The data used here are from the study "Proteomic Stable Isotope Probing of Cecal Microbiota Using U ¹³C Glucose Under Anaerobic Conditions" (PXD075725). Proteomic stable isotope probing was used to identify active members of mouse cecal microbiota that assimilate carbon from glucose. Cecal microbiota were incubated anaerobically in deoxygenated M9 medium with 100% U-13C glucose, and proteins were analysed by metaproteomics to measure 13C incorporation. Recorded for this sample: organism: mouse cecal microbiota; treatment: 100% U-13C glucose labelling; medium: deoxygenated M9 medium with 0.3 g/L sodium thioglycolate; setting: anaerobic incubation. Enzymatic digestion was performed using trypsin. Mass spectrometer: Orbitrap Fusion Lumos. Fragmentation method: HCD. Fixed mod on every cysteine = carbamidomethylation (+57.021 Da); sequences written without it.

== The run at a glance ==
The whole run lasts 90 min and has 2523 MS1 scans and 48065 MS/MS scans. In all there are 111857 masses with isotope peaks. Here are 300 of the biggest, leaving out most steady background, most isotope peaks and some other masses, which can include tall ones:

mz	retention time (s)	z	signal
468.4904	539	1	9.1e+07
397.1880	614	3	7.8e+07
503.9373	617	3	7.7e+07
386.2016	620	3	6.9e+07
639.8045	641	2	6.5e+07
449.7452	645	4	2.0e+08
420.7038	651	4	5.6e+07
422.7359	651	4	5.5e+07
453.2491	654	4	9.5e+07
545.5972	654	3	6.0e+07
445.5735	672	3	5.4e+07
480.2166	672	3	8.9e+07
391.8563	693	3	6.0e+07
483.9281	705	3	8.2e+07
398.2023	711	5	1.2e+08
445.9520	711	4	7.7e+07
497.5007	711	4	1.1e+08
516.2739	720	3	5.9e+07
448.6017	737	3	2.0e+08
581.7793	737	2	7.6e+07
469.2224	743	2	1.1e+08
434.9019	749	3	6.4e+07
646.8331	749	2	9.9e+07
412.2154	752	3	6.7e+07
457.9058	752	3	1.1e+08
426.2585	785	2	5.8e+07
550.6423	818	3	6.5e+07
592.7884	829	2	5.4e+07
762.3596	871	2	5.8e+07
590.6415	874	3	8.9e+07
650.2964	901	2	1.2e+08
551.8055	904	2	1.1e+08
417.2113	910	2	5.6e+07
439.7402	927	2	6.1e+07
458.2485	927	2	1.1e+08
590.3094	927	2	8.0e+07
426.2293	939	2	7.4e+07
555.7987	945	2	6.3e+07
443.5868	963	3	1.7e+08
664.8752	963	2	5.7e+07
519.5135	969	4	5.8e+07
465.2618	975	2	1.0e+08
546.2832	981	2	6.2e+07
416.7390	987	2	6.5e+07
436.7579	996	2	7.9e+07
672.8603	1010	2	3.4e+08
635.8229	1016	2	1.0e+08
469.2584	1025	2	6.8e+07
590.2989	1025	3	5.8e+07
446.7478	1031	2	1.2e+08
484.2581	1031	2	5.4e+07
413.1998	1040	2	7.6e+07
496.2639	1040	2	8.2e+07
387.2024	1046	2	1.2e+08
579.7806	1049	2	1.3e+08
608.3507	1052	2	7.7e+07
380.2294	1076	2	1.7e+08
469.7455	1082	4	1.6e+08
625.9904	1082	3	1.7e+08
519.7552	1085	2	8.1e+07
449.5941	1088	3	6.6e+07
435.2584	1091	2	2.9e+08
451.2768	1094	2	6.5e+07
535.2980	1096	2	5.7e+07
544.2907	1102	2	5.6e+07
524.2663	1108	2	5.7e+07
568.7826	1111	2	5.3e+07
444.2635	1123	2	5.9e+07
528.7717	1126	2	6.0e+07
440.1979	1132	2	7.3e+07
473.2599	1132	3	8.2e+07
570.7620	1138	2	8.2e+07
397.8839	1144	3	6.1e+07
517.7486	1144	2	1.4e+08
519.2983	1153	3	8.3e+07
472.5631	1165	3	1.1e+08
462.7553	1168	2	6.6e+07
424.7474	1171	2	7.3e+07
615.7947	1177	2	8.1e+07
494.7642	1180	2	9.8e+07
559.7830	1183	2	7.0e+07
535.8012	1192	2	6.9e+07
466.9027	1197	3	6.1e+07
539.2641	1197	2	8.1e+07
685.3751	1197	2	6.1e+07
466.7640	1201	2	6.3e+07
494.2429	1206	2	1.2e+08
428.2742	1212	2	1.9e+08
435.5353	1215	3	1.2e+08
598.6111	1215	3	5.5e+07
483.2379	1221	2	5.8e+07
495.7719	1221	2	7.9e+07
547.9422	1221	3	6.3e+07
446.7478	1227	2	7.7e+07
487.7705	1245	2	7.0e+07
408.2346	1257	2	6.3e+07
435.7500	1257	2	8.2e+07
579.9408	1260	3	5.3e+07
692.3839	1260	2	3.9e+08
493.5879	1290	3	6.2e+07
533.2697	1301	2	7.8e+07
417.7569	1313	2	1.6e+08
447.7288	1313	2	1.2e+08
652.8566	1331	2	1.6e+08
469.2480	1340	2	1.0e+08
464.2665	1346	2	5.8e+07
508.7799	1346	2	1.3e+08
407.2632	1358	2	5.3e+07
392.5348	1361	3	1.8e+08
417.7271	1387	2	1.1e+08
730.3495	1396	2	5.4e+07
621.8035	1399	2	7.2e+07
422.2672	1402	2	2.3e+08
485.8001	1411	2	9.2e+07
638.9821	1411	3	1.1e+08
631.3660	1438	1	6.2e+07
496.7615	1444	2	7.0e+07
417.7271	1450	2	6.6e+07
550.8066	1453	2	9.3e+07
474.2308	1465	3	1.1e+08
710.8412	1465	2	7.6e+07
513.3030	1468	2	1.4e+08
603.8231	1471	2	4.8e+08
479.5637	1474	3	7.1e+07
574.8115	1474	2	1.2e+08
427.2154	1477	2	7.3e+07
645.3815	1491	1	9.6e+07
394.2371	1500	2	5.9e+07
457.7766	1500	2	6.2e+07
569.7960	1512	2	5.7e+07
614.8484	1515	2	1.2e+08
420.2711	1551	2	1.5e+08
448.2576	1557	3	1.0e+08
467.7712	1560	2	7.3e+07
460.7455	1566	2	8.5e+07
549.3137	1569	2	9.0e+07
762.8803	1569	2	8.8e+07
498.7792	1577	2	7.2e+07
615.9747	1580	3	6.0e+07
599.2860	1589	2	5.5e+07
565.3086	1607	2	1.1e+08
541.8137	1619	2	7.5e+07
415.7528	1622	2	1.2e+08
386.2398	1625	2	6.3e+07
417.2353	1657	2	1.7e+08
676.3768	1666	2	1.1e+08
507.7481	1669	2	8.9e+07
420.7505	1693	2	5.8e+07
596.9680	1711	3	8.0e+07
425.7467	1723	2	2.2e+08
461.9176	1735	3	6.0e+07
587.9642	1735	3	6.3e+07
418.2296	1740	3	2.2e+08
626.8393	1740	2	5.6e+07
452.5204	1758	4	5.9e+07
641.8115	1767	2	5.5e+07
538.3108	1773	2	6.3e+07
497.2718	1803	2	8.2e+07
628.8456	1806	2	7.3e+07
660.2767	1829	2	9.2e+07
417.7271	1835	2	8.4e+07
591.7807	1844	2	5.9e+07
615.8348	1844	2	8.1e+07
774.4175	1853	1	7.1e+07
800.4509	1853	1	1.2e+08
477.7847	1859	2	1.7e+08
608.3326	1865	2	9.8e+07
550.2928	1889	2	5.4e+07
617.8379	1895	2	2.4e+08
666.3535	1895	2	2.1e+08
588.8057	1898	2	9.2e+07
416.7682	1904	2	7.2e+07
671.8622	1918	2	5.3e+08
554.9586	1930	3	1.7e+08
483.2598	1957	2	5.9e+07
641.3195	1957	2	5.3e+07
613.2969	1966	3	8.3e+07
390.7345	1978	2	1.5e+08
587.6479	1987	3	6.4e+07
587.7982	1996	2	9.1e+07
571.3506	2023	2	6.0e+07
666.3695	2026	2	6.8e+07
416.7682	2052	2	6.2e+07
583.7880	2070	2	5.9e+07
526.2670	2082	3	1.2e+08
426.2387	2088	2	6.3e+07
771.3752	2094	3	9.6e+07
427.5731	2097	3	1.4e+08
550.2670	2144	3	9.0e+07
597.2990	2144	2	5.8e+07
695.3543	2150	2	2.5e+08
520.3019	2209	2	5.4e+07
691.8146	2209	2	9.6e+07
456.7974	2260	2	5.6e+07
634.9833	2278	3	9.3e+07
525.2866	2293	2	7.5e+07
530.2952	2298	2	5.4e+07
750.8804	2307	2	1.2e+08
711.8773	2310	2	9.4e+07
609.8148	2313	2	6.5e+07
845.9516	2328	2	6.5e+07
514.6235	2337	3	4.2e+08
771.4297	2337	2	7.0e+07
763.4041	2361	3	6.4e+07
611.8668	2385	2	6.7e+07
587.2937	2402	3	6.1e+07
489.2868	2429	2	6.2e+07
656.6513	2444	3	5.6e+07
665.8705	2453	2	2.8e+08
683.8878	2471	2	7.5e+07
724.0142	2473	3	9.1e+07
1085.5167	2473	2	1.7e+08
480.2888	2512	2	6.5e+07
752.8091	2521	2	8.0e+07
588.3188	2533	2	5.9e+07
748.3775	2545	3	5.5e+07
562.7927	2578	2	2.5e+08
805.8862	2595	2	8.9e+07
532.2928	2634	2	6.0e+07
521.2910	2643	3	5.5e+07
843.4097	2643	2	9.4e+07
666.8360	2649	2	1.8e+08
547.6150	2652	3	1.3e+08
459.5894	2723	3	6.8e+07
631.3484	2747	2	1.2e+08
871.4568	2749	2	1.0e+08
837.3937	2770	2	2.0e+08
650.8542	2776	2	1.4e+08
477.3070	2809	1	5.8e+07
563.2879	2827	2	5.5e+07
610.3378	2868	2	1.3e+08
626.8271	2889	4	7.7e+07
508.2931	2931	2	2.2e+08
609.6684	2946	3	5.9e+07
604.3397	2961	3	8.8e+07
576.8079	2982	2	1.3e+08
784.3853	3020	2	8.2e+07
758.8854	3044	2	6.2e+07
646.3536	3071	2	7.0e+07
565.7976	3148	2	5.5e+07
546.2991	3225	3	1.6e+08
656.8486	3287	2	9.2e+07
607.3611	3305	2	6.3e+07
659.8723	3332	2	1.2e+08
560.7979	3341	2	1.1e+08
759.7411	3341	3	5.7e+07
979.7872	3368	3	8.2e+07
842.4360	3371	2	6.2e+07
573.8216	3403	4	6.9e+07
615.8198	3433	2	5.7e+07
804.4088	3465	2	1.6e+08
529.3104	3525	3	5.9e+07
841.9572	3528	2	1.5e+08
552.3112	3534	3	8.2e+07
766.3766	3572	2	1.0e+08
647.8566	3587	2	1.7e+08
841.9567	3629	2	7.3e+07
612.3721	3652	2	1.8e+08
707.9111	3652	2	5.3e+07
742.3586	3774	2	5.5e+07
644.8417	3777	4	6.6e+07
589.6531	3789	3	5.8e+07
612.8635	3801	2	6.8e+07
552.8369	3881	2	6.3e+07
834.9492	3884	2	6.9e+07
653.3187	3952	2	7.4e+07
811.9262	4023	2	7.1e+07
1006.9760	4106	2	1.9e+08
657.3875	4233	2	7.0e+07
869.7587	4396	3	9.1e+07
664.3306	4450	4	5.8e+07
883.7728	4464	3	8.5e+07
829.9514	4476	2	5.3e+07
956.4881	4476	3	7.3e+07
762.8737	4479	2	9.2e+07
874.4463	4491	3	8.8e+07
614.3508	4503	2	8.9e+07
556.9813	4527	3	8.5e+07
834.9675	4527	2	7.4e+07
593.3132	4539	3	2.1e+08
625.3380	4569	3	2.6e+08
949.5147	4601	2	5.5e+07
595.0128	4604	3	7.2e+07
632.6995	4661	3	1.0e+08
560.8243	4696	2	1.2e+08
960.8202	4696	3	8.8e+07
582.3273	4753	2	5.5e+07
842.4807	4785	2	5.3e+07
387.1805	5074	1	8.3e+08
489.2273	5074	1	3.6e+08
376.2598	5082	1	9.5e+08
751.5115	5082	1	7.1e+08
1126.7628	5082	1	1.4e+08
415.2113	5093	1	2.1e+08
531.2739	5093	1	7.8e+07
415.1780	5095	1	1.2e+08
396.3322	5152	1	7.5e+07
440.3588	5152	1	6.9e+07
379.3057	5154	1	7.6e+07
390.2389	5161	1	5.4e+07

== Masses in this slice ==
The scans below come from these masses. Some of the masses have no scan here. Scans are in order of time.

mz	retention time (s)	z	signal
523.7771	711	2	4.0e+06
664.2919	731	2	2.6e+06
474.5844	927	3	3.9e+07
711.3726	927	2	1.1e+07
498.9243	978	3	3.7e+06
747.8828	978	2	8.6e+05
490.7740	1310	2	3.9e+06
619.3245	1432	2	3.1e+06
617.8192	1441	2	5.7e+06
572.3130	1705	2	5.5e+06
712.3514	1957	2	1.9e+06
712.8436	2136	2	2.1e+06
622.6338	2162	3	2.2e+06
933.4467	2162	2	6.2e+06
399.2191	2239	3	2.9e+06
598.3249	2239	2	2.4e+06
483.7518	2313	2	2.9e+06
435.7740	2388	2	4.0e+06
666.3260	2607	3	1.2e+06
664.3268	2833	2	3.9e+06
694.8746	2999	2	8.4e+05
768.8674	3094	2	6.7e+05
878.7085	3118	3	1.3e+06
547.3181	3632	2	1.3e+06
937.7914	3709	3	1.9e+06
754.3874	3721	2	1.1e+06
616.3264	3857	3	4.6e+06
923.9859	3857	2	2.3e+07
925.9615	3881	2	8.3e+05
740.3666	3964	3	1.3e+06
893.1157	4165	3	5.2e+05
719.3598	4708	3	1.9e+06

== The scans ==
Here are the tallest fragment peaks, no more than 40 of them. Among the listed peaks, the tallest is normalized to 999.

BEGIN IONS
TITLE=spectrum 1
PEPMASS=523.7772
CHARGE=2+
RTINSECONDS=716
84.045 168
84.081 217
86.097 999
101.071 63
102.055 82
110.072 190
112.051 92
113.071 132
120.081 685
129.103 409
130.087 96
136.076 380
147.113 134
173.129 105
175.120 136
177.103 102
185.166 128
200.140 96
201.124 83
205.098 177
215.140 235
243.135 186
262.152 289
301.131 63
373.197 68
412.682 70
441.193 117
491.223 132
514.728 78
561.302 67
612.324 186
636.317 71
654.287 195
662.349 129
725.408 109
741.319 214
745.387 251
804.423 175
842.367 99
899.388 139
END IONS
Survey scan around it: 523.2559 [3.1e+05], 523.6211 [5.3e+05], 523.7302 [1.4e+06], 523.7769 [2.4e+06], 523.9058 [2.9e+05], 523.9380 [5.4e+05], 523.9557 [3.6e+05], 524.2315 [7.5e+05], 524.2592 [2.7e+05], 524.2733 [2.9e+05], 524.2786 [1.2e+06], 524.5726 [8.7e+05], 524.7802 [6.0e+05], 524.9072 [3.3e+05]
What it could be:
  IEAATGVETR - 90%
Peak identities:
- y1, 175.120
- y5, 561.302
- y6, 662.349
- y8, 804.423
- b2, 243.135
- a2, 215.140
- imm E-H2O, 84.045
- imm L/I, 86.097
- imm E, 102.055

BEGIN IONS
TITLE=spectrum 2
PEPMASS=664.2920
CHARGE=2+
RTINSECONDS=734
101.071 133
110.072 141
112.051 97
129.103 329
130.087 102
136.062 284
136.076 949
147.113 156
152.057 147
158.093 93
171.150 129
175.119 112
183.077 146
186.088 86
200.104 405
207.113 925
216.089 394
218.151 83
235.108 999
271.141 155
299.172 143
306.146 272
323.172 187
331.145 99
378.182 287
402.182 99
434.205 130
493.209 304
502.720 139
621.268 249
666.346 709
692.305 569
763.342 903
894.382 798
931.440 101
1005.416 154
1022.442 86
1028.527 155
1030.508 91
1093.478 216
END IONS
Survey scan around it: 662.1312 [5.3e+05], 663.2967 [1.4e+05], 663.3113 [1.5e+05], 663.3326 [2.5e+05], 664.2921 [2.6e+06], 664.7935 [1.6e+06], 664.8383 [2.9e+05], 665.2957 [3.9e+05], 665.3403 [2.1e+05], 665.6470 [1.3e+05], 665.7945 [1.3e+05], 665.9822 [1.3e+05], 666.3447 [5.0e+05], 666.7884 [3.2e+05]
What it could be:
  YAAQMAAQDCAK - 99%
Peak identities:
- y1, 147.113
- y2, 218.151
- y3, 378.182
- y4, 493.209
- y5, 621.268
- y6, 692.305
- y7, 763.342
- y8, 894.382
- y9, 1022.442
- y10, 1093.478
- b2, 235.108
- b3, 306.146
- b4, 434.205
- y1-H2O, 129.103
- y1-NH3, 130.087
- y9-NH3, 1005.416
- y9-H2O^2+, 502.720
- a2, 207.113
- internal AQ, 200.104
- internal AAQ, 271.141
- internal AQM, 331.145
- internal AAQM, 402.182
- imm Q, 101.071
- imm Y, 136.076

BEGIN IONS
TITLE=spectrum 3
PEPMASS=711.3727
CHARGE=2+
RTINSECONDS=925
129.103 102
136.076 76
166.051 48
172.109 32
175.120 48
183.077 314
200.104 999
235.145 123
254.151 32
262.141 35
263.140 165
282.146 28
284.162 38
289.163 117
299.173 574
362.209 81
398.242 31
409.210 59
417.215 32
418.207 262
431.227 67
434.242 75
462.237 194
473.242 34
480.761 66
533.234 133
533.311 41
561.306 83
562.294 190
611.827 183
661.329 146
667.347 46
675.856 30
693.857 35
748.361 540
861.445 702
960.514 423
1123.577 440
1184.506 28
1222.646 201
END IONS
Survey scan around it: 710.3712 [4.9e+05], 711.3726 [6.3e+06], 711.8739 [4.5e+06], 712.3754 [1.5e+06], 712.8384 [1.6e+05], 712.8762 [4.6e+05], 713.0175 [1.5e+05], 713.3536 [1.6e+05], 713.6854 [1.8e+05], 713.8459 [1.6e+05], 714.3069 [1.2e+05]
What it could be:
  AQVYVLSKDEGGR - 99%
Peak identities:
- y1, 175.120
- y3, 289.163
- y4, 418.207
- y5, 533.234
- y6, 661.329
- y7, 748.361
- y8, 861.445
- y8^2+, 431.227
- y9, 960.514
- y9^2+, 480.761
- y10, 1123.577
- y10^2+, 562.294
- y11, 1222.646
- y11^2+, 611.827
- y12^2+, 675.856
- b2, 200.104
- b3, 299.173
- b4, 462.237
- b5, 561.306
- y12-NH3^2+, 667.347
- b2-NH3, 183.077
- b3-NH3, 282.146
- a2, 172.109
- a4, 434.242
- a5, 533.311
- internal VY-CO, 235.145
- internal VY, 263.140
- internal VYV, 362.209
- imm Y, 136.076

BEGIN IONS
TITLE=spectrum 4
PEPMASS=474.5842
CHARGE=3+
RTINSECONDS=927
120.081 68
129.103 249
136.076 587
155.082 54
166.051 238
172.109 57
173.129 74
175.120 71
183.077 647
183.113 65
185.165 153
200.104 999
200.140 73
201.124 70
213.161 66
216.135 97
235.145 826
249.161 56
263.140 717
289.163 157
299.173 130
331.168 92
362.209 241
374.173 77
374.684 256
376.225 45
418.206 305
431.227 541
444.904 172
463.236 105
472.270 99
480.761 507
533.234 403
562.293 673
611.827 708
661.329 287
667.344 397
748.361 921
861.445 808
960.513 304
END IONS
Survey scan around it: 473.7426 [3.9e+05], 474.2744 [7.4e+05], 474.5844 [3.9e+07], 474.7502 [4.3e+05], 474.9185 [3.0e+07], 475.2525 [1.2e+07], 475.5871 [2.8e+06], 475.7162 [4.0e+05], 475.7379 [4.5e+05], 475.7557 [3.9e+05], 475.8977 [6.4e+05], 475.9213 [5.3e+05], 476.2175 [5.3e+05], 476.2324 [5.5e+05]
Same neutral mass as scan 3, in a different charge state and at about the same time. Recurring here: scan 3's y6, y7, y8, y8^2+, y9, y9^2+, y10^2+ and y11^2+.
What it could be:
  AQVYVLSKDEGGR - 99%
Peak identities:
- y1, 175.120
- y3, 289.163
- y4, 418.206
- y5, 533.234
- y6, 661.329
- y6^2+, 331.168
- y7, 748.361
- y7^2+, 374.684
- y8, 861.445
- y8^2+, 431.227
- y9, 960.513
- y9^2+, 480.761
- y10^2+, 562.293
- y11^2+, 611.827
- b2, 200.104
- b3, 299.173
- y12-NH3^2+, 667.344
- b2-NH3, 183.077
- a2, 172.109
- internal LS-CO, 173.129
- internal LS-H2O, 183.113
- internal VL-CO, 185.165
- internal LS, 201.124
- internal VL, 213.161
- internal SK, 216.135
- internal VY-CO, 235.145
- internal VY, 263.140
- internal VYV, 362.209
- internal YVL, 376.225
- imm Y, 136.076

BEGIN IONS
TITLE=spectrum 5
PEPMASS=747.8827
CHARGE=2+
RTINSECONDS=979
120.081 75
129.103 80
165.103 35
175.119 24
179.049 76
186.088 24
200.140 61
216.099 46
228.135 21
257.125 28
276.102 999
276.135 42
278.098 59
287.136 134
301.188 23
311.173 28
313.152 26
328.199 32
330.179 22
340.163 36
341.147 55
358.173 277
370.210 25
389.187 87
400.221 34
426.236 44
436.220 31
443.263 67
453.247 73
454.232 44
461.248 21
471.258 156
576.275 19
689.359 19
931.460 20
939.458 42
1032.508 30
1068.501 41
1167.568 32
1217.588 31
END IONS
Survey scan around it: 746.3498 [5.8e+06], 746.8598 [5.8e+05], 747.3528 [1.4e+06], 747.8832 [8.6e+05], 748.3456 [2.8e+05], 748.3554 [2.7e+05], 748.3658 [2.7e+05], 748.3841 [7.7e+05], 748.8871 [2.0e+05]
What it could be:
  AKQVEGEAAFYGPK - 90%
Peak identities:
- y3, 301.188
- y9, 939.458
- y10, 1068.501
- y11, 1167.568
- b2, 200.140
- b3, 328.199
- y1-H2O, 129.103
- b3-NH3, 311.173
- imm F, 120.081

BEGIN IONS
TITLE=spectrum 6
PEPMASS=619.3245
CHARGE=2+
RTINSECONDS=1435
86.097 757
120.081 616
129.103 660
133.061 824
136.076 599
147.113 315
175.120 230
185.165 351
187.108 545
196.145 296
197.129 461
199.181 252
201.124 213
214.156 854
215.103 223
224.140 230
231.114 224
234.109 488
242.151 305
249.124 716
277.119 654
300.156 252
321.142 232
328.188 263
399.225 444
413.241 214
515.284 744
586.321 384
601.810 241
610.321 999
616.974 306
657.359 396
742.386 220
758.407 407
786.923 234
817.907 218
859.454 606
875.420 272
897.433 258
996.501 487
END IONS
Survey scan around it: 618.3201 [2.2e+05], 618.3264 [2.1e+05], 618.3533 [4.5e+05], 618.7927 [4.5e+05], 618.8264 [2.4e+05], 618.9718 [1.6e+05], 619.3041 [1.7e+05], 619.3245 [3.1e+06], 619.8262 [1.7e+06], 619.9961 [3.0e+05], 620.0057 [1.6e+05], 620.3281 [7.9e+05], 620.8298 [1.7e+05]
What it could be:
  EFVTTAAPGDVK picked at isotope +3 - 99%
Peak identities:
- y1, 147.113
- y5, 515.284
- y6, 586.321
- y7, 657.359
- y8, 758.407
- y9, 859.454
- b2, 277.119
- y1-H2O, 129.103
- a2, 249.124
- imm F, 120.081

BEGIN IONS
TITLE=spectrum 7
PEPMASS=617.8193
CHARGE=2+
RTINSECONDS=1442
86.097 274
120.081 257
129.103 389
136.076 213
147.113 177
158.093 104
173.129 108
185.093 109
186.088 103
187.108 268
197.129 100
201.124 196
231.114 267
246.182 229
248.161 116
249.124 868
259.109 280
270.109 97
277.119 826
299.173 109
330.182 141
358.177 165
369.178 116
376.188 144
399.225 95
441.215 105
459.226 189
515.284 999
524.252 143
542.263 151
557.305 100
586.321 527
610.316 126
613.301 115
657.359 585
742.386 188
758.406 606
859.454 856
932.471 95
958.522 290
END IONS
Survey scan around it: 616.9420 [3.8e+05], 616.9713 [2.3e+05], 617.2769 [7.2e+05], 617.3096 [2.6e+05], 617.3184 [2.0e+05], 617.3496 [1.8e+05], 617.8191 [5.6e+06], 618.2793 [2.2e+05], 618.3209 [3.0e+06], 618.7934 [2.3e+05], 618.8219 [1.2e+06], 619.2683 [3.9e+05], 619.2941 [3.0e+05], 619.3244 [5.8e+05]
What it could be:
  EFVTTAAPGDVK - 99%
Peak identities:
- y1, 147.113
- y2, 246.182
- y5, 515.284
- y6, 586.321
- y7, 657.359
- y8, 758.406
- y9, 859.454
- y10, 958.522
- b2, 277.119
- b3, 376.188
- y1-H2O, 129.103
- b2-H2O, 259.109
- b3-H2O, 358.177
- b4-H2O, 459.226
- a2, 249.124
- internal VT-CO, 173.129
- internal VT, 201.124
- internal PGD, 270.109
- internal PGDV, 369.178
- imm F, 120.081

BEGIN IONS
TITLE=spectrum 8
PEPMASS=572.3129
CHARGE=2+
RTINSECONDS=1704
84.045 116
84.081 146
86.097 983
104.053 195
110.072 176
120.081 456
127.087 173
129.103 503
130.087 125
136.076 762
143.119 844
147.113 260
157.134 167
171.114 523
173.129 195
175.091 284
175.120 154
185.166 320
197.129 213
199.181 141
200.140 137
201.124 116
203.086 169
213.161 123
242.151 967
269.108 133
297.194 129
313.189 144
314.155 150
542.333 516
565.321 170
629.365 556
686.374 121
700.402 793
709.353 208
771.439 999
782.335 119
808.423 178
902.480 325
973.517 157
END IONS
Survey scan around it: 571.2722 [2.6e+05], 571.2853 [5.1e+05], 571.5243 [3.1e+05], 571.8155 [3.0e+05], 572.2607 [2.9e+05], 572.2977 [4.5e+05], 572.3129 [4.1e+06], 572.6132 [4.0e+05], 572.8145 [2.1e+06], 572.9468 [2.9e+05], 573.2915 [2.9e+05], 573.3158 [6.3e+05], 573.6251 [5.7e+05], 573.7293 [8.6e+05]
What it could be:
  GLAMAASPANLK - 99%
Peak identities:
- y1, 147.113
- y5, 542.333
- y6, 629.365
- y7, 700.402
- y8, 771.439
- y9, 902.480
- y10, 973.517
- b2, 171.114
- b3, 242.151
- y1-H2O, 129.103
- y1-NH3, 130.087
- a2, 143.119
- internal AM-CO, 175.091
- internal AM, 203.086
- imm K-NH3, 84.081
- imm L/I, 86.097
- imm M, 104.053

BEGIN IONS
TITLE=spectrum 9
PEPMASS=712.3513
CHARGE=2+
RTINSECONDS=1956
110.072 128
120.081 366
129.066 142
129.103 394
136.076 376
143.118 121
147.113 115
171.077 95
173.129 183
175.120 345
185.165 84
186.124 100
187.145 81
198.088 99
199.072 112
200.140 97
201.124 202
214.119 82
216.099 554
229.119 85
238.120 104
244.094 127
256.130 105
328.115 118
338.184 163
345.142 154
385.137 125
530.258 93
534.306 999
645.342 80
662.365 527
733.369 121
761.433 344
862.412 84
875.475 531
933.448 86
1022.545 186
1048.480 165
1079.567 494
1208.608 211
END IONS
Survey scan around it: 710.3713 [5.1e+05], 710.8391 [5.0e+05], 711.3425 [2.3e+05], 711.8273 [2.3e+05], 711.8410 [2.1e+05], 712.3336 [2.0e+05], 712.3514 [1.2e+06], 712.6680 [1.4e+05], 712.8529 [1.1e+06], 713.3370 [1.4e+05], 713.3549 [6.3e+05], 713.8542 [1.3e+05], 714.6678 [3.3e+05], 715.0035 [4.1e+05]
What it could be:
  TNEGFNVQPVYR - 99%
Peak identities:
- y1, 175.120
- y2, 338.184
- y4, 534.306
- y5, 662.365
- y6, 761.433
- y7, 875.475
- y8, 1022.545
- y9, 1079.567
- y10, 1208.608
- b2, 216.099
- b3, 345.142
- y5-NH3, 645.342
- b2-H2O, 198.088
- b2-NH3, 199.072
- b3-NH3, 328.115
- b4-NH3, 385.137
- internal NV-CO, 186.124
- internal NV, 214.119
- internal NE, 244.094
- imm F, 120.081
- imm Y, 136.076

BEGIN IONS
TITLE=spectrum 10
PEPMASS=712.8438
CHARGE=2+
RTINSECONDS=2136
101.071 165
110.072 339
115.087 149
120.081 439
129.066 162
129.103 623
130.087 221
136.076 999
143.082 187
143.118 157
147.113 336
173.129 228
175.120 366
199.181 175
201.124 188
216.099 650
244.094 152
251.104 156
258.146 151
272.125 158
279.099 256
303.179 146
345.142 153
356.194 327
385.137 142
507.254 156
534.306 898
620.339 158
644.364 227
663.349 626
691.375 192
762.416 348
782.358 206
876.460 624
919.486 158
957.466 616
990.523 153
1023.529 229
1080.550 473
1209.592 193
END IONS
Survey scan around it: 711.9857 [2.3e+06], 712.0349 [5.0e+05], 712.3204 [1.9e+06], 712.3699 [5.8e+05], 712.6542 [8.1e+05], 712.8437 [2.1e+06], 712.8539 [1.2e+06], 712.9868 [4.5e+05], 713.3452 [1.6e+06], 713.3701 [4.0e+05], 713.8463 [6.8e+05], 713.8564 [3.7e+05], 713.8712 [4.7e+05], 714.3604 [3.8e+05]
Relative to scan 9, this peptide measures about 0.98 Da heavier. Shared peaks include scan 9's b2, b3, y1 and y4. Shifted by that mass: that scan's y5 to 663.349, y6 to 762.416, y7 to 876.460, y8 to 1023.529, y9 to 1080.550.
What it could be:
  TNEGFNVQ[Deamidated]PVYR - 99%
Peak identities:
- y1, 175.120
- y4, 534.306
- y5, 663.349
- y6, 762.416
- y7, 876.460
- y8, 1023.529
- y9, 1080.550
- y10, 1209.592
- b2, 216.099
- b3, 345.142
- b4-NH3, 385.137
- internal NE, 244.094
- imm F, 120.081
- imm Y, 136.076

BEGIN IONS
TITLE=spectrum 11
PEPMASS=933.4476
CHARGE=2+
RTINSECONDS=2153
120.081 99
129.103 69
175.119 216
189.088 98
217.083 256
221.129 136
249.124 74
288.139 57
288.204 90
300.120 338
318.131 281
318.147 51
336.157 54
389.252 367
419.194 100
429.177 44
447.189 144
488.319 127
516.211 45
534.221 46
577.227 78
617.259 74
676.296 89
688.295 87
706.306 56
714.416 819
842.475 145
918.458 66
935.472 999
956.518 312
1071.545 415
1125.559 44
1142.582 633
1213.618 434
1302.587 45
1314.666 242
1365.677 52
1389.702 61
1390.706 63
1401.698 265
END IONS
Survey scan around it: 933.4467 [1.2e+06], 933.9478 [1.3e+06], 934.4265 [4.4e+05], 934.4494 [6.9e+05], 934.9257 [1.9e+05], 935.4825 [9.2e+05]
What it could be:
  SETFSTAADNQPEVTIR - 99%
Peak identities:
- y1, 175.119
- y2, 288.204
- y3, 389.252
- y4, 488.319
- y6, 714.416
- y7, 842.475
- y8, 956.518
- y9, 1071.545
- y10, 1142.582
- y11, 1213.618
- y12, 1314.666
- y13, 1401.698
- b2, 217.083
- b3, 318.131
- y10-NH3, 1125.559
- b3-H2O, 300.120
- b4-H2O, 447.189
- b5-H2O, 534.221
- b7-H2O, 706.306
- a2, 189.088
- internal TF-CO, 221.129
- internal TF, 249.124
- internal TFS-H2O, 318.147
- internal TFS, 336.157
- imm F, 120.081

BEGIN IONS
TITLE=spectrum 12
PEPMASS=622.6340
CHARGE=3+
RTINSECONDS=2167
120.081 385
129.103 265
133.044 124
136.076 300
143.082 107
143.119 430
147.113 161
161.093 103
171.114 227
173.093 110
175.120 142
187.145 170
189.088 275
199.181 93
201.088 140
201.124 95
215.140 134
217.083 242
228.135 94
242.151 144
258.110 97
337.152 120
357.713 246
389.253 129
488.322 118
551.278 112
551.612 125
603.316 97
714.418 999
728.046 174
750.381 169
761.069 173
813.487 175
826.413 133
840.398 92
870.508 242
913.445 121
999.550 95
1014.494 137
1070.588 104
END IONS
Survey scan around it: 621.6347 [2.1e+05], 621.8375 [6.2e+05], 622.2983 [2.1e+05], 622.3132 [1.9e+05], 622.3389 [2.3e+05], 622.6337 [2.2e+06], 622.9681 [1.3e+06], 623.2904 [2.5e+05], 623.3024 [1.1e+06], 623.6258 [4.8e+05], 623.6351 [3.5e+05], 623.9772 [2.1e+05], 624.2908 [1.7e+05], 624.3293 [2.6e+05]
The same neutral mass as scan 11, at another charge and at about the same time. Recurring here: scan 11's b2, y1, y3, y4 and y6.
What it could be:
  SETFSTAADNQPEVTIR - 90%
Peak identities:
- y1, 175.120
- y3, 389.253
- y4, 488.322
- y6, 714.418
- y6^2+, 357.713
- b2, 217.083
- a2, 189.088
- internal AAD, 258.110
- imm F, 120.081

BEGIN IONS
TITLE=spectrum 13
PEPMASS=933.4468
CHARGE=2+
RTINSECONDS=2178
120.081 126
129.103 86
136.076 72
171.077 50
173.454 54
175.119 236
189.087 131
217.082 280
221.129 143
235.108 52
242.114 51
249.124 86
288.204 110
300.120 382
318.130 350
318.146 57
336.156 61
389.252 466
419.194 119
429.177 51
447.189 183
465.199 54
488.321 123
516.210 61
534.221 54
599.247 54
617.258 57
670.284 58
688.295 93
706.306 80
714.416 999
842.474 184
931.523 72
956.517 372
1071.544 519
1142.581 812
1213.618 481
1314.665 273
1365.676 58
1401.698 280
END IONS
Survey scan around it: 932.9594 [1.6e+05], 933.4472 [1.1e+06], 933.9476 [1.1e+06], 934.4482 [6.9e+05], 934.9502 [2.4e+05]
Same neutral mass as scan 12, in a different charge state and at about the same time. Shared peaks include scan 12's b2, y1, y3, y4 and y6.
What it could be:
  SETFSTAADNQPEVTIR - 99%
Peak identities:
- y1, 175.119
- y2, 288.204
- y3, 389.252
- y4, 488.321
- y6, 714.416
- y7, 842.474
- y8, 956.517
- y9, 1071.544
- y10, 1142.581
- y11, 1213.618
- y12, 1314.665
- y13, 1401.698
- b2, 217.082
- b3, 318.130
- b4, 465.199
- b3-H2O, 300.120
- b4-H2O, 447.189
- b5-H2O, 534.221
- b7-H2O, 706.306
- a2, 189.087
- internal TF-CO, 221.129
- internal FS, 235.108
- internal TF, 249.124
- internal TFS-H2O, 318.146
- internal TFS, 336.156
- imm F, 120.081

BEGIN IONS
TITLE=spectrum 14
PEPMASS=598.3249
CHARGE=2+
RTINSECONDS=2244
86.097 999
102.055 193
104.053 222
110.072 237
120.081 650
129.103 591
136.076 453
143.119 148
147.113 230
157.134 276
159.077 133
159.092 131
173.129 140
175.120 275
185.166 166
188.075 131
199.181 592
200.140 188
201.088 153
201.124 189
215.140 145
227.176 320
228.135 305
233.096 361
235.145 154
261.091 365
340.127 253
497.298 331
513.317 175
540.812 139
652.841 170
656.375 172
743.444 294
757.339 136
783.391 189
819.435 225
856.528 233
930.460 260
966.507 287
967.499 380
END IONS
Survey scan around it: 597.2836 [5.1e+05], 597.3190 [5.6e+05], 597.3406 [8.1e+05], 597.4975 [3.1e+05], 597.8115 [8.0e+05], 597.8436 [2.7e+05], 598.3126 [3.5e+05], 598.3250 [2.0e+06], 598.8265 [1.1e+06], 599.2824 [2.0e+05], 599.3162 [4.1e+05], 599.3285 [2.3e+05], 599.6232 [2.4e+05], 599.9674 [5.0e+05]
What it could be:
  DSHLNDLILR - 99%
Peak identities:
- y1, 175.120
- y6, 743.444
- y7, 856.528
- y8^2+, 497.298
- y9^2+, 540.812
- b3, 340.127
- imm L/I, 86.097
- imm H, 110.072

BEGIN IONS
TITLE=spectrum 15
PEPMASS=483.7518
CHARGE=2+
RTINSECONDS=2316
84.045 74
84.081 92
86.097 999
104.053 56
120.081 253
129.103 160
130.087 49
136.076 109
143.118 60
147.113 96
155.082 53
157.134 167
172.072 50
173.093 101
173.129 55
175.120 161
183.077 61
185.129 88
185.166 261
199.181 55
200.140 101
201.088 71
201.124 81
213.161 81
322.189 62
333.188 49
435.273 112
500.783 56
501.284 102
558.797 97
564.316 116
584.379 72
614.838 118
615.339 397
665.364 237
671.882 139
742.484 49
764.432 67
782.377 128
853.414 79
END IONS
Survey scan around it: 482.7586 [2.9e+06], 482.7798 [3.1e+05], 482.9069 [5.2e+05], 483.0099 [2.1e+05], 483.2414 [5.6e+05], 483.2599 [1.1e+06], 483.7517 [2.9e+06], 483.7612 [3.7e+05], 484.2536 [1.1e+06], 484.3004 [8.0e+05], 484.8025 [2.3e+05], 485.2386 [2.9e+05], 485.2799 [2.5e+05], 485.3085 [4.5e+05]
What it could be:
  LAMEEFVK - 90%
Peak identities:
- y1, 147.113
- y6, 782.377
- y7, 853.414
- b2, 185.129
- y1-H2O, 129.103
- y1-NH3, 130.087
- a2, 157.134
- imm E-H2O, 84.045
- imm K-NH3, 84.081
- imm L/I, 86.097
- imm M, 104.053
- imm F, 120.081
Probably mixed in: EAVTELFR/2 at m/z 482.76, with y1 175.120, b2 201.088, y2 322.189, y3 435.273, y4 564.316, y5 665.364, y6 764.432

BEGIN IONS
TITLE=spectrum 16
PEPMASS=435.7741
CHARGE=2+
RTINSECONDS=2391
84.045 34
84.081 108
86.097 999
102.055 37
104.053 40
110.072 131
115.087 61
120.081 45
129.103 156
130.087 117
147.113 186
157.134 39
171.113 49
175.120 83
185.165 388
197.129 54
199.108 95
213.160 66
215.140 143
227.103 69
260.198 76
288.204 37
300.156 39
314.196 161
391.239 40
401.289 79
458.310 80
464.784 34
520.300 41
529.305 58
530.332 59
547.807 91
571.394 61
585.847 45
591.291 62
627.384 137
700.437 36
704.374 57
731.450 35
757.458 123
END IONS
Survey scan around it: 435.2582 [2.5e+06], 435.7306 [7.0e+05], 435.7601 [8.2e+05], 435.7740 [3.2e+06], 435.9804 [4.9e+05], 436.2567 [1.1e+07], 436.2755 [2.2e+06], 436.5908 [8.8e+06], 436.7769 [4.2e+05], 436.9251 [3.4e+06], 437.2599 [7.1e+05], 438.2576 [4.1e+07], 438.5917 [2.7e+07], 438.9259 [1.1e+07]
What it could be:
  IGELGILR - 98%
Peak identities:
- y1, 175.120
- y2, 288.204
- y3, 401.289
- y4, 458.310
- y5, 571.394
- y6, 700.437
- y7, 757.458
- b2, 171.113
- b3, 300.156
- imm E-H2O, 84.045
- imm L/I, 86.097
- imm E, 102.055

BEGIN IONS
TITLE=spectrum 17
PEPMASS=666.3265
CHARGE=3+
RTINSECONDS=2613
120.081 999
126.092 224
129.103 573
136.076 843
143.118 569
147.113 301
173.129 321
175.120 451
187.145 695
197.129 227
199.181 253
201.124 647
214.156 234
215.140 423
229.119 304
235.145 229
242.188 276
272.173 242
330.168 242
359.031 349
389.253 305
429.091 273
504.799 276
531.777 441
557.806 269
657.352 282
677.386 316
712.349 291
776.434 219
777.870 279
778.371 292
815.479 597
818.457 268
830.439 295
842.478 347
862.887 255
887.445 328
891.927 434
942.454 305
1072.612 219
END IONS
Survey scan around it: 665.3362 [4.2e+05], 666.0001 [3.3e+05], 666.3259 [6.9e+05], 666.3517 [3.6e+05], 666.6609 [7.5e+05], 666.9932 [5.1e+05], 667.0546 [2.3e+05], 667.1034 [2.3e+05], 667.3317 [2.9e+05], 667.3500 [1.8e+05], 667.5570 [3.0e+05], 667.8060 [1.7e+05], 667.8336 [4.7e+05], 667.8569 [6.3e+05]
What it could be:
  ITDLMFNGTDEDLRQTK - 90%
Peak identities:
- y1, 147.113
- y12^2+, 712.349
- y13^2+, 777.870
- y15^2+, 891.927
- y16^2+, 942.454
- b2, 215.140
- b3, 330.168
- y1-H2O, 129.103
- b2-H2O, 197.129
- a2, 187.145
- imm F, 120.081
- y13^2+ iso1, 778.371

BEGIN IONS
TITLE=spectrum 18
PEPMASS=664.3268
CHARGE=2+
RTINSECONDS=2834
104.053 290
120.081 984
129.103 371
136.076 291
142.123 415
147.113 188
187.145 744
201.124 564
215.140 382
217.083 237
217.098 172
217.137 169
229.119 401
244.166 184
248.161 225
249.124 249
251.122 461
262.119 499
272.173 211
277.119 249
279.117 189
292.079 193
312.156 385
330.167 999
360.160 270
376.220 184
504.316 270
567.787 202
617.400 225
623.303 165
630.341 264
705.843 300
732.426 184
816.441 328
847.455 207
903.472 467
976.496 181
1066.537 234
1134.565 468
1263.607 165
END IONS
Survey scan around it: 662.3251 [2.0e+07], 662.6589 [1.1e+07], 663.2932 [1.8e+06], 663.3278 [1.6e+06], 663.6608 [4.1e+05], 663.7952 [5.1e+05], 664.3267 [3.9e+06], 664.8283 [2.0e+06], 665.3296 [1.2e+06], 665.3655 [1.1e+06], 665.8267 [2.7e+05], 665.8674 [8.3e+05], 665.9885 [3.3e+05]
What it could be:
  FNYSSVMQVPR - 99%
Peak identities:
- y2, 272.173
- y5, 630.341
- y7, 816.441
- y8, 903.472
- y9, 1066.537
- b2, 262.119
- imm M, 104.053
- imm F, 120.081
- imm Y, 136.076

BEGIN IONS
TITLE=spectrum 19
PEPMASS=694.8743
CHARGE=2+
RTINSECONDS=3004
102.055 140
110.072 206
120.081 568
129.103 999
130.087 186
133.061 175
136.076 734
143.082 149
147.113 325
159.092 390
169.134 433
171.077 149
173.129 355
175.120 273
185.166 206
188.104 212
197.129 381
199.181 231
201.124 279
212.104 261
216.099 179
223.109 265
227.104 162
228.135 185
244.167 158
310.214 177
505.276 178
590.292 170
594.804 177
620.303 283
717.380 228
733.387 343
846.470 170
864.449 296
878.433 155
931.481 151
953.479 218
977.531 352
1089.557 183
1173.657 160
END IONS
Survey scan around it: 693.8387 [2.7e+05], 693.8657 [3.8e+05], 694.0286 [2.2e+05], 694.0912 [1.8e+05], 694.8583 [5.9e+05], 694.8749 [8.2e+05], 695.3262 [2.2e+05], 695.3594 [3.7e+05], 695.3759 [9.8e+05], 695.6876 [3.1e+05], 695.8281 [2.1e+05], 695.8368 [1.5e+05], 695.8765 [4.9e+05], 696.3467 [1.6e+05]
What it could be:
  NTPVLFGEADVVK - 90%
Peak identities:
- y1, 147.113
- y7, 717.380
- y8, 864.449
- y9, 977.531
- y11, 1173.657
- b2, 216.099
- y1-H2O, 129.103
- y1-NH3, 130.087
- a2, 188.104
- internal PVL, 310.214
- imm E, 102.055
- imm F, 120.081

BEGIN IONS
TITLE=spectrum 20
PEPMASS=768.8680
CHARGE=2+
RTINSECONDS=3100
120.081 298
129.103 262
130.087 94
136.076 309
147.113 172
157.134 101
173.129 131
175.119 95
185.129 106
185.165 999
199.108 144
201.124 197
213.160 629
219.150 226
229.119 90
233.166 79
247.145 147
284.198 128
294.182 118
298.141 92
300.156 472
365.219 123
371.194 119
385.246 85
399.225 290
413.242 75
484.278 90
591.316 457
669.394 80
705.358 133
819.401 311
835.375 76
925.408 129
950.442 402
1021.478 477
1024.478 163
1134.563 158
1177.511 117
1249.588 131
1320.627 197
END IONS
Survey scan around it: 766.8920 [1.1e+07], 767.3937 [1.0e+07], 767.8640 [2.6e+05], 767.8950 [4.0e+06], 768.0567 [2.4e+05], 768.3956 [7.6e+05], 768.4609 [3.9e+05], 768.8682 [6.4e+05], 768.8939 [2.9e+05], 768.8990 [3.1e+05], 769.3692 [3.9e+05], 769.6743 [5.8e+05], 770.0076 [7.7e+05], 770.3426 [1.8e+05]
What it could be:
  FVIGGPMGDCGLTGR - 65%
Peak identities:
- y1, 175.119
- y8, 835.375
- y12, 1177.511
- b2, 247.145
- a2, 219.150
- imm F, 120.081

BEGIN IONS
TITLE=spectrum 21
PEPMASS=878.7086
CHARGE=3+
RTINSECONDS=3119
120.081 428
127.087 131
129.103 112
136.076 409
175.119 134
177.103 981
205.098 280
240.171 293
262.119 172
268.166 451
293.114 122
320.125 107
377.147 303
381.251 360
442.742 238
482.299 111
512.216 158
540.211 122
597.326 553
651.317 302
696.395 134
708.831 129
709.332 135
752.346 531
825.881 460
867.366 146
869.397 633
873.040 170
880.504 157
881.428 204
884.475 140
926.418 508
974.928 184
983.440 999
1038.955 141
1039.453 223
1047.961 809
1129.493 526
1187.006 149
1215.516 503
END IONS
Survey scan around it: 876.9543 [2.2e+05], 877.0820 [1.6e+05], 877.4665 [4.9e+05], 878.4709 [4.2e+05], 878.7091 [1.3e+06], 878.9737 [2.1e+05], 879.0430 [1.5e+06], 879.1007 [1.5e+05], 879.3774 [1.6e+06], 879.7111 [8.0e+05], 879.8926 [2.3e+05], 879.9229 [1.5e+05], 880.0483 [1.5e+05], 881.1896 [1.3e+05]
What it could be:
  GFGDYENNSFSDTNSDIRNYYR - 99%
Peak identities:
- y1, 175.119
- y6, 884.475
- y6^2+, 442.742
- y10^2+, 651.317
- y11^2+, 708.831
- y12^2+, 752.346
- y13^2+, 825.881
- y14^2+, 869.397
- y15^2+, 926.418
- y16^2+, 983.440
- y17^2+, 1047.961
- y18^2+, 1129.493
- y19^2+, 1187.006
- y20^2+, 1215.516
- b2, 205.098
- b3, 262.119
- b4, 377.147
- b5, 540.211
- y16-NH3^2+, 974.928
- y17-H2O^2+, 1038.955
- y17-NH3^2+, 1039.453
- a2, 177.103
- a5, 512.216
- precursor-NH3^3+, 873.040
- internal YE, 293.114
- internal FGD, 320.125
- imm F, 120.081
- imm Y, 136.076
- y11^2+ iso1, 709.332

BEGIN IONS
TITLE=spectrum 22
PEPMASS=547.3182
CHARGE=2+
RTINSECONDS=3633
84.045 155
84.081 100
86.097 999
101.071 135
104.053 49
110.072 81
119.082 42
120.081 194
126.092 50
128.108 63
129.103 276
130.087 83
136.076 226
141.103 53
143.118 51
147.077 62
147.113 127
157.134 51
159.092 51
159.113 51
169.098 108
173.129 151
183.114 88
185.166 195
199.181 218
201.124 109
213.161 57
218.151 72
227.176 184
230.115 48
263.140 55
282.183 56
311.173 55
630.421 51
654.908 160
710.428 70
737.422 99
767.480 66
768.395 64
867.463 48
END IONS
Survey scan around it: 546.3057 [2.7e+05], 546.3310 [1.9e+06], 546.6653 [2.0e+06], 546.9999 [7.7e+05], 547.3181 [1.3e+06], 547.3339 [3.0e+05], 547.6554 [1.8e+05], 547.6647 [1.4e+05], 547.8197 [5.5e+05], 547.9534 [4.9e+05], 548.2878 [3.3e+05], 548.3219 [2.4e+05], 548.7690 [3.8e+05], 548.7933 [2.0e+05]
What it could be:
  ILVFTEKPF - 50%
Peak identities:
- y2, 263.140
- y6, 768.395
- y7, 867.463
- b2, 227.176
- a2, 199.181
- imm E-H2O, 84.045
- imm K-NH3, 84.081
- imm L/I, 86.097
- imm F, 120.081

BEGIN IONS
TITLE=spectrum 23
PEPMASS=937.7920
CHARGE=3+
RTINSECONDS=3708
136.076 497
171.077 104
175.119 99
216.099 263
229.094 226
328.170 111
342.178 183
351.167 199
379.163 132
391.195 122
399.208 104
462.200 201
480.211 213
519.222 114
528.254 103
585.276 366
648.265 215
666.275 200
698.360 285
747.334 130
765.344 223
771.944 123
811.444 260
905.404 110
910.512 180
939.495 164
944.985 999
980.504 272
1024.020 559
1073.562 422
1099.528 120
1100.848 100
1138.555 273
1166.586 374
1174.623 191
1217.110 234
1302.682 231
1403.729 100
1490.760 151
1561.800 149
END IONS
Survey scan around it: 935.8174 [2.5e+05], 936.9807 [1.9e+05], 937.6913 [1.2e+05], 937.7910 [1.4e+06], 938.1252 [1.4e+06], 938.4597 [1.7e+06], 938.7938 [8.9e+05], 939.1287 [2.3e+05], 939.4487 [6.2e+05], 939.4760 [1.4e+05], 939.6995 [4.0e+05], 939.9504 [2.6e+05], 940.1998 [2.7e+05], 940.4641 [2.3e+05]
What it could be:
  SGAYTGEVSAPMVASTGATYVILGHSER - 99%
Peak identities:
- y1, 175.119
- y3, 391.195
- y4, 528.254
- y5, 585.276
- y6, 698.360
- y7, 811.444
- y8, 910.512
- y10, 1174.623
- y12, 1302.682
- y13, 1403.729
- y14, 1490.760
- y15, 1561.800
- y18^2+, 944.985
- y19^2+, 980.504
- y20^2+, 1024.020
- y23^2+, 1166.586
- y24^2+, 1217.110
- b3, 216.099
- b4, 379.163
- b5, 480.211
- b7, 666.275
- b8, 765.344
- b5-H2O, 462.200
- b6-H2O, 519.222
- b7-H2O, 648.265
- b8-H2O, 747.334
- b10-H2O, 905.404
- a4, 351.167
- internal PMV, 328.170
- internal APMV, 399.208
- imm Y, 136.076

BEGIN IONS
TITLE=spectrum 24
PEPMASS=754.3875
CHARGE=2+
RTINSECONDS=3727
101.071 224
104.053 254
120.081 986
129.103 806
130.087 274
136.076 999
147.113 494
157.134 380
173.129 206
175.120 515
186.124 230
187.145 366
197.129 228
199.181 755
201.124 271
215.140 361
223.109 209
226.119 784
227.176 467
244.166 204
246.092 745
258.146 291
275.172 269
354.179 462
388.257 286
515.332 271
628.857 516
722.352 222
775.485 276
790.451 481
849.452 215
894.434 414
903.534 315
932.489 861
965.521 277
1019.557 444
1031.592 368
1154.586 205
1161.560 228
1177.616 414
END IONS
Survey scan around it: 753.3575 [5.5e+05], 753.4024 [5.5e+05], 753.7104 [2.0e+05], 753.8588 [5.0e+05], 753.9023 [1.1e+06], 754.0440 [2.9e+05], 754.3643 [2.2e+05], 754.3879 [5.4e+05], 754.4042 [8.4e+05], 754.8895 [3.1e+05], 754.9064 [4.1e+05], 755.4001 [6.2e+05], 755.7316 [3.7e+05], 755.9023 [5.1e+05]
What it could be:
  GSSVGCNAFLGGILR - 80%
Peak identities:
- y1, 175.120
- y5, 515.332
- y7, 775.485
- y11, 1177.616
- imm F, 120.081
Probably mixed in: YSPQQLSAMILQK/2 at m/z 753.90, with y1 147.113, y2 275.172, y3 388.257, y7 790.451, y8 903.534, y9 1031.592

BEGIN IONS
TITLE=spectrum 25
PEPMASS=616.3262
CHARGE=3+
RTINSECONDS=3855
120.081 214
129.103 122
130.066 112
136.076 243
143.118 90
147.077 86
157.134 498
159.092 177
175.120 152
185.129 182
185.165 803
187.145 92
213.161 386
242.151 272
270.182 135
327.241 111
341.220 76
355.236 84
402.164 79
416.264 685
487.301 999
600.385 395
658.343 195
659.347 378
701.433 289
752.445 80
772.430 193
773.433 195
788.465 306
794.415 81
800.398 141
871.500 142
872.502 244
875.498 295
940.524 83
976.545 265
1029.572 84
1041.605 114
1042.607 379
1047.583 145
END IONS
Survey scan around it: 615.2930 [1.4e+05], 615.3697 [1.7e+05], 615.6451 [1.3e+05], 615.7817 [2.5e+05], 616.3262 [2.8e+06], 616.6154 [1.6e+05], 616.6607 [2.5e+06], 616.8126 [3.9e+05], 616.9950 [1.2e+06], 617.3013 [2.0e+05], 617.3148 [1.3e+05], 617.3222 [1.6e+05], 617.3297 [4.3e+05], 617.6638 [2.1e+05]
What it could be:
  VLGGADTWATSSTIAGALR - 99%
Peak identities:
- y1, 175.120
- y4, 416.264
- y5, 487.301
- y6, 600.385
- y7, 701.433
- y8, 788.465
- y9, 875.498
- y10, 976.545
- y11, 1047.583
- b2, 213.161
- b3, 270.182
- b8, 800.398
- y11-H2O, 1029.572
- y13-NH3^2+, 659.347
- a2, 185.165
- internal IA-CO, 157.134
- internal IA, 185.129
- internal IAG, 242.151
- imm W, 159.092

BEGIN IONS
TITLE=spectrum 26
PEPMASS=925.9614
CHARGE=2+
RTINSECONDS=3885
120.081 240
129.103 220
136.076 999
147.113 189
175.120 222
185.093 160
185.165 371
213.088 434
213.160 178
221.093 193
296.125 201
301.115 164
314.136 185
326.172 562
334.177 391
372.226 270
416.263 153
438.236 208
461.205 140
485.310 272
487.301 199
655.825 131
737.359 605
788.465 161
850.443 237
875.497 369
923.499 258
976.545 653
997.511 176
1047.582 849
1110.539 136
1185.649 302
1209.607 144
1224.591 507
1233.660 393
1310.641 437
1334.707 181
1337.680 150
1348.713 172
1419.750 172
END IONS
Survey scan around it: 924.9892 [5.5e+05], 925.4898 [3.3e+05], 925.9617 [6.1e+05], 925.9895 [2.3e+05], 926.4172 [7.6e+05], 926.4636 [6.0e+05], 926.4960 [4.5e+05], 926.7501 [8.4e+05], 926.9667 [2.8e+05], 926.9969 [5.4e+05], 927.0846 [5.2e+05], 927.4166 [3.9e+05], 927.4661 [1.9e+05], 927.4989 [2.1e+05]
What it could be:
  STPDLIGDEPFQIYQK - 90%
Peak identities:
- y1, 147.113
- y3, 438.236
- y7, 923.499
- y10, 1224.591
- y11, 1337.680
- y1-H2O, 129.103
- internal TPD-H2O, 296.125
- internal TPD, 314.136
- internal PDL, 326.172
- imm F, 120.081
- imm Y, 136.076
Probably mixed in: SSMQEAAQNDELYPSEFLGGQNAYK/3 at m/z 926.41, with y7 737.359, y8 850.443, y9 997.511, y12 1310.641

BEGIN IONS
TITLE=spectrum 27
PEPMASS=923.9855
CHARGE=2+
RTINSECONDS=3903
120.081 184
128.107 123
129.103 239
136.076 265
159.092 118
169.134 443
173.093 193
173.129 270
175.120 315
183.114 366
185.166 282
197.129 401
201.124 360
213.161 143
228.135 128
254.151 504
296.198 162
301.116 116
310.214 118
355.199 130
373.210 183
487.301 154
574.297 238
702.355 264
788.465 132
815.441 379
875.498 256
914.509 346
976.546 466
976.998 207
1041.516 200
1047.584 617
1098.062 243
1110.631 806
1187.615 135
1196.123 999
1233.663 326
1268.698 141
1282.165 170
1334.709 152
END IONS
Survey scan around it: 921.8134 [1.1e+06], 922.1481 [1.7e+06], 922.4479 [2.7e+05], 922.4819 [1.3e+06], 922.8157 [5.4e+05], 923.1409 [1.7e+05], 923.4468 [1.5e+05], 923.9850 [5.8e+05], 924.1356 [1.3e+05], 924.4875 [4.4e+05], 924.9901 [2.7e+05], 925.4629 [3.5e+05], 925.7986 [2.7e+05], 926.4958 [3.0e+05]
The same neutral mass as scan 25, in a different charge state. The peaks in common include that scan's b2, y1, y5, y8, y9, y10 and y11.
What it could be:
  VLGGADTWATSSTIAGALR - 99%
Peak identities:
- y1, 175.120
- y5, 487.301
- y8, 788.465
- y9, 875.498
- y10, 976.546
- y11, 1047.584
- y12, 1233.663
- y13, 1334.709
- b2, 213.161
- a2, 185.166
- internal LGG, 228.135
- internal GGAD, 301.116
- internal STIA, 373.210
- imm W, 159.092

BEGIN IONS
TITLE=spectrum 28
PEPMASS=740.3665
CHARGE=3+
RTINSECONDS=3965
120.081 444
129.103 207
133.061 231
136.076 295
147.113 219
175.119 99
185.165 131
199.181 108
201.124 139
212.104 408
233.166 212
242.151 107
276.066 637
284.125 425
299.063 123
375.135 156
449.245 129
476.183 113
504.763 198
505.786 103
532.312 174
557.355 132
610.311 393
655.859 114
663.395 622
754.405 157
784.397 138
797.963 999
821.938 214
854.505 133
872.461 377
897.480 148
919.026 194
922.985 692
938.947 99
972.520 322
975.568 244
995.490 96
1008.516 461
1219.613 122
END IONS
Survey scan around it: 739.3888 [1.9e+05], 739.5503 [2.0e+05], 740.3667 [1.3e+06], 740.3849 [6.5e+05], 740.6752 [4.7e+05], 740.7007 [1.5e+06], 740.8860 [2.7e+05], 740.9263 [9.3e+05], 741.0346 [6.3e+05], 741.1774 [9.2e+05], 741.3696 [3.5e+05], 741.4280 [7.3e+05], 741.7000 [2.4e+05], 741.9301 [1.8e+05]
What it could be:
  DCVTTSDDPN[Deamidated]GRLTVLDLVK - 85%
Peak identities:
- y1, 147.113
- y10^2+, 557.355
- y12^2+, 663.395
- y15^2+, 821.938
- y16^2+, 872.461
- y17^2+, 922.985
- y18^2+, 972.520
- b2, 276.066
- b3, 375.135
- b4, 476.183
- y1-H2O, 129.103

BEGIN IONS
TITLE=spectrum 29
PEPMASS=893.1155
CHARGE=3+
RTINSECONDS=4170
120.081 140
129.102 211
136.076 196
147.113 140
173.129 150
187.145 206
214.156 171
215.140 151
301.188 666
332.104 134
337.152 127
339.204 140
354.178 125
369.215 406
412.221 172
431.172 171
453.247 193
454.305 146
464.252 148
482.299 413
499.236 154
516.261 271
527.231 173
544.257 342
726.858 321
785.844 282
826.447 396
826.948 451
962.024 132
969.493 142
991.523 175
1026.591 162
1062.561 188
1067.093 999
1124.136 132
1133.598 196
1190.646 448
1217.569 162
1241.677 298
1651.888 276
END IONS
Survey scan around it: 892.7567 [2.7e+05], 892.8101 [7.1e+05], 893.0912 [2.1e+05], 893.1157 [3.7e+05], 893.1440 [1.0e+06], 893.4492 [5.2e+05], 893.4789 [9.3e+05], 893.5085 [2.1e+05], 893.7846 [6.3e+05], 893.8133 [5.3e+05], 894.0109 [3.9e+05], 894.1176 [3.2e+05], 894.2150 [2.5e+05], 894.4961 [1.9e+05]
What it could be:
  ALAETDATTIIGGGDSAAAVNQLGFADK - 60%
Peak identities:
- y1, 147.113
- y9, 991.523
- y10, 1062.561
- y11, 1133.598
- y1-H2O, 129.102
- b10-H2O, 969.493
- imm F, 120.081

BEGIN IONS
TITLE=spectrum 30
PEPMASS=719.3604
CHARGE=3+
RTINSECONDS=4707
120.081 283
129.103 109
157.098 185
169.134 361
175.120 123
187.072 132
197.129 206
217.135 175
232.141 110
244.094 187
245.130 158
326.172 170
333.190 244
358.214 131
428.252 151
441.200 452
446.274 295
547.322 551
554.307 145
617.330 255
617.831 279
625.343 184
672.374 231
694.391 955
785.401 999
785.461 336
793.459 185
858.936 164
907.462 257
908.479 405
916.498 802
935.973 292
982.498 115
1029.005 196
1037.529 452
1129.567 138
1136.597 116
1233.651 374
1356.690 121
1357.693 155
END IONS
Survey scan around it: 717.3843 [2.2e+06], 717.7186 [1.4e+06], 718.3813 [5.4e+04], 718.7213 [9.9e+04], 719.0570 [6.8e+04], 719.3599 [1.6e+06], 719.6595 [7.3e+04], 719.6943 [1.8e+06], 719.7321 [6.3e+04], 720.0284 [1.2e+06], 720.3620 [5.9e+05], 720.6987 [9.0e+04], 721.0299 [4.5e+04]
What it could be:
  VGEGPFPTELFDEIAHEIR - 99%
Peak identities:
- y1, 175.120
- y4, 554.307
- y5, 625.343
- y8, 982.498
- y9, 1129.567
- y13^2+, 785.401
- y14^2+, 858.936
- y15^2+, 907.462
- y16^2+, 935.973
- y18^2+, 1029.005
- b2, 157.098
- a2, 129.103
- internal GEG, 244.094
- imm F, 120.081

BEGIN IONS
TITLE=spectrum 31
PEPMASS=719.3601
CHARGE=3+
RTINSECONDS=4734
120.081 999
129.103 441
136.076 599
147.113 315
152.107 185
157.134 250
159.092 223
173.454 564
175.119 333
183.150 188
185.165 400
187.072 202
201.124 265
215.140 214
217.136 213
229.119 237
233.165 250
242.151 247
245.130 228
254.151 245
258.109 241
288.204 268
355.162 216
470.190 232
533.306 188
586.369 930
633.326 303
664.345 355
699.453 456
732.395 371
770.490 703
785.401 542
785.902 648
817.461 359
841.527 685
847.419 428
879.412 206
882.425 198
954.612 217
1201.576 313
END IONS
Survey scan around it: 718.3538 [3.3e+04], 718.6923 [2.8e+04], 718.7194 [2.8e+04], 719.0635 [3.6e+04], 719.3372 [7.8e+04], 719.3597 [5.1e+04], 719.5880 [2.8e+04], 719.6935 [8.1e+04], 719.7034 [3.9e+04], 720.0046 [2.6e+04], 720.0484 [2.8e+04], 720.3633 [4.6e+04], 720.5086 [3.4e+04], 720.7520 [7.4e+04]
What it could be:
  VGEGPFPTELFDEIAHEIR - 60%
Peak identities:
- y1, 175.119
- y2, 288.204
- y13^2+, 785.401
- a2, 129.103
- imm F, 120.081
- y13^2+ iso1, 785.902

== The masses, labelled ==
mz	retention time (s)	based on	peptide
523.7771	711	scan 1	IEAATGVETR
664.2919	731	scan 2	YAAQMAAQDCAK
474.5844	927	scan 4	AQVYVLSKDEGGR
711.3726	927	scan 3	AQVYVLSKDEGGR
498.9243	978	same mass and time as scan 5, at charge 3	AKQVEGEAAFYGPK
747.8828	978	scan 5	AKQVEGEAAFYGPK
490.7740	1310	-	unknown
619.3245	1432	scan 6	EFVTTAAPGDVK picked at isotope +3
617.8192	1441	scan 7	EFVTTAAPGDVK
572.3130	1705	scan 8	GLAMAASPANLK
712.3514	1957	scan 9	TNEGFNVQPVYR
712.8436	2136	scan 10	TNEGFNVQ[Deamidated]PVYR
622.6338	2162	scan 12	SETFSTAADNQPEVTIR
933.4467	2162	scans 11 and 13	SETFSTAADNQPEVTIR
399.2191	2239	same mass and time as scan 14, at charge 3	DSHLNDLILR
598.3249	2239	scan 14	DSHLNDLILR
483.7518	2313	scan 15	LAMEEFVK
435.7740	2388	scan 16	IGELGILR
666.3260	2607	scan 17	ITDLMFNGTDEDLRQTK
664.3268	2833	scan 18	FNYSSVMQVPR
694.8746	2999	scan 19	NTPVLFGEADVVK
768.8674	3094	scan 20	FVIGGPMGDCGLTGR (uncertain)
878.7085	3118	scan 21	GFGDYENNSFSDTNSDIRNYYR
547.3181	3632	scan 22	ILVFTEKPF (uncertain)
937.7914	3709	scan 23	SGAYTGEVSAPMVASTGATYVILGHSER
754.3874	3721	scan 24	GSSVGCNAFLGGILR (uncertain)
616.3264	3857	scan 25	VLGGADTWATSSTIAGALR
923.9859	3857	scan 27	VLGGADTWATSSTIAGALR
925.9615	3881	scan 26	STPDLIGDEPFQIYQK
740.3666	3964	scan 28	DCVTTSDDPN[Deamidated]GRLTVLDLVK
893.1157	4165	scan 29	ALAETDATTIIGGGDSAAAVNQLGFADK (uncertain)
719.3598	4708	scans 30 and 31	VGEGPFPTELFDEIAHEIR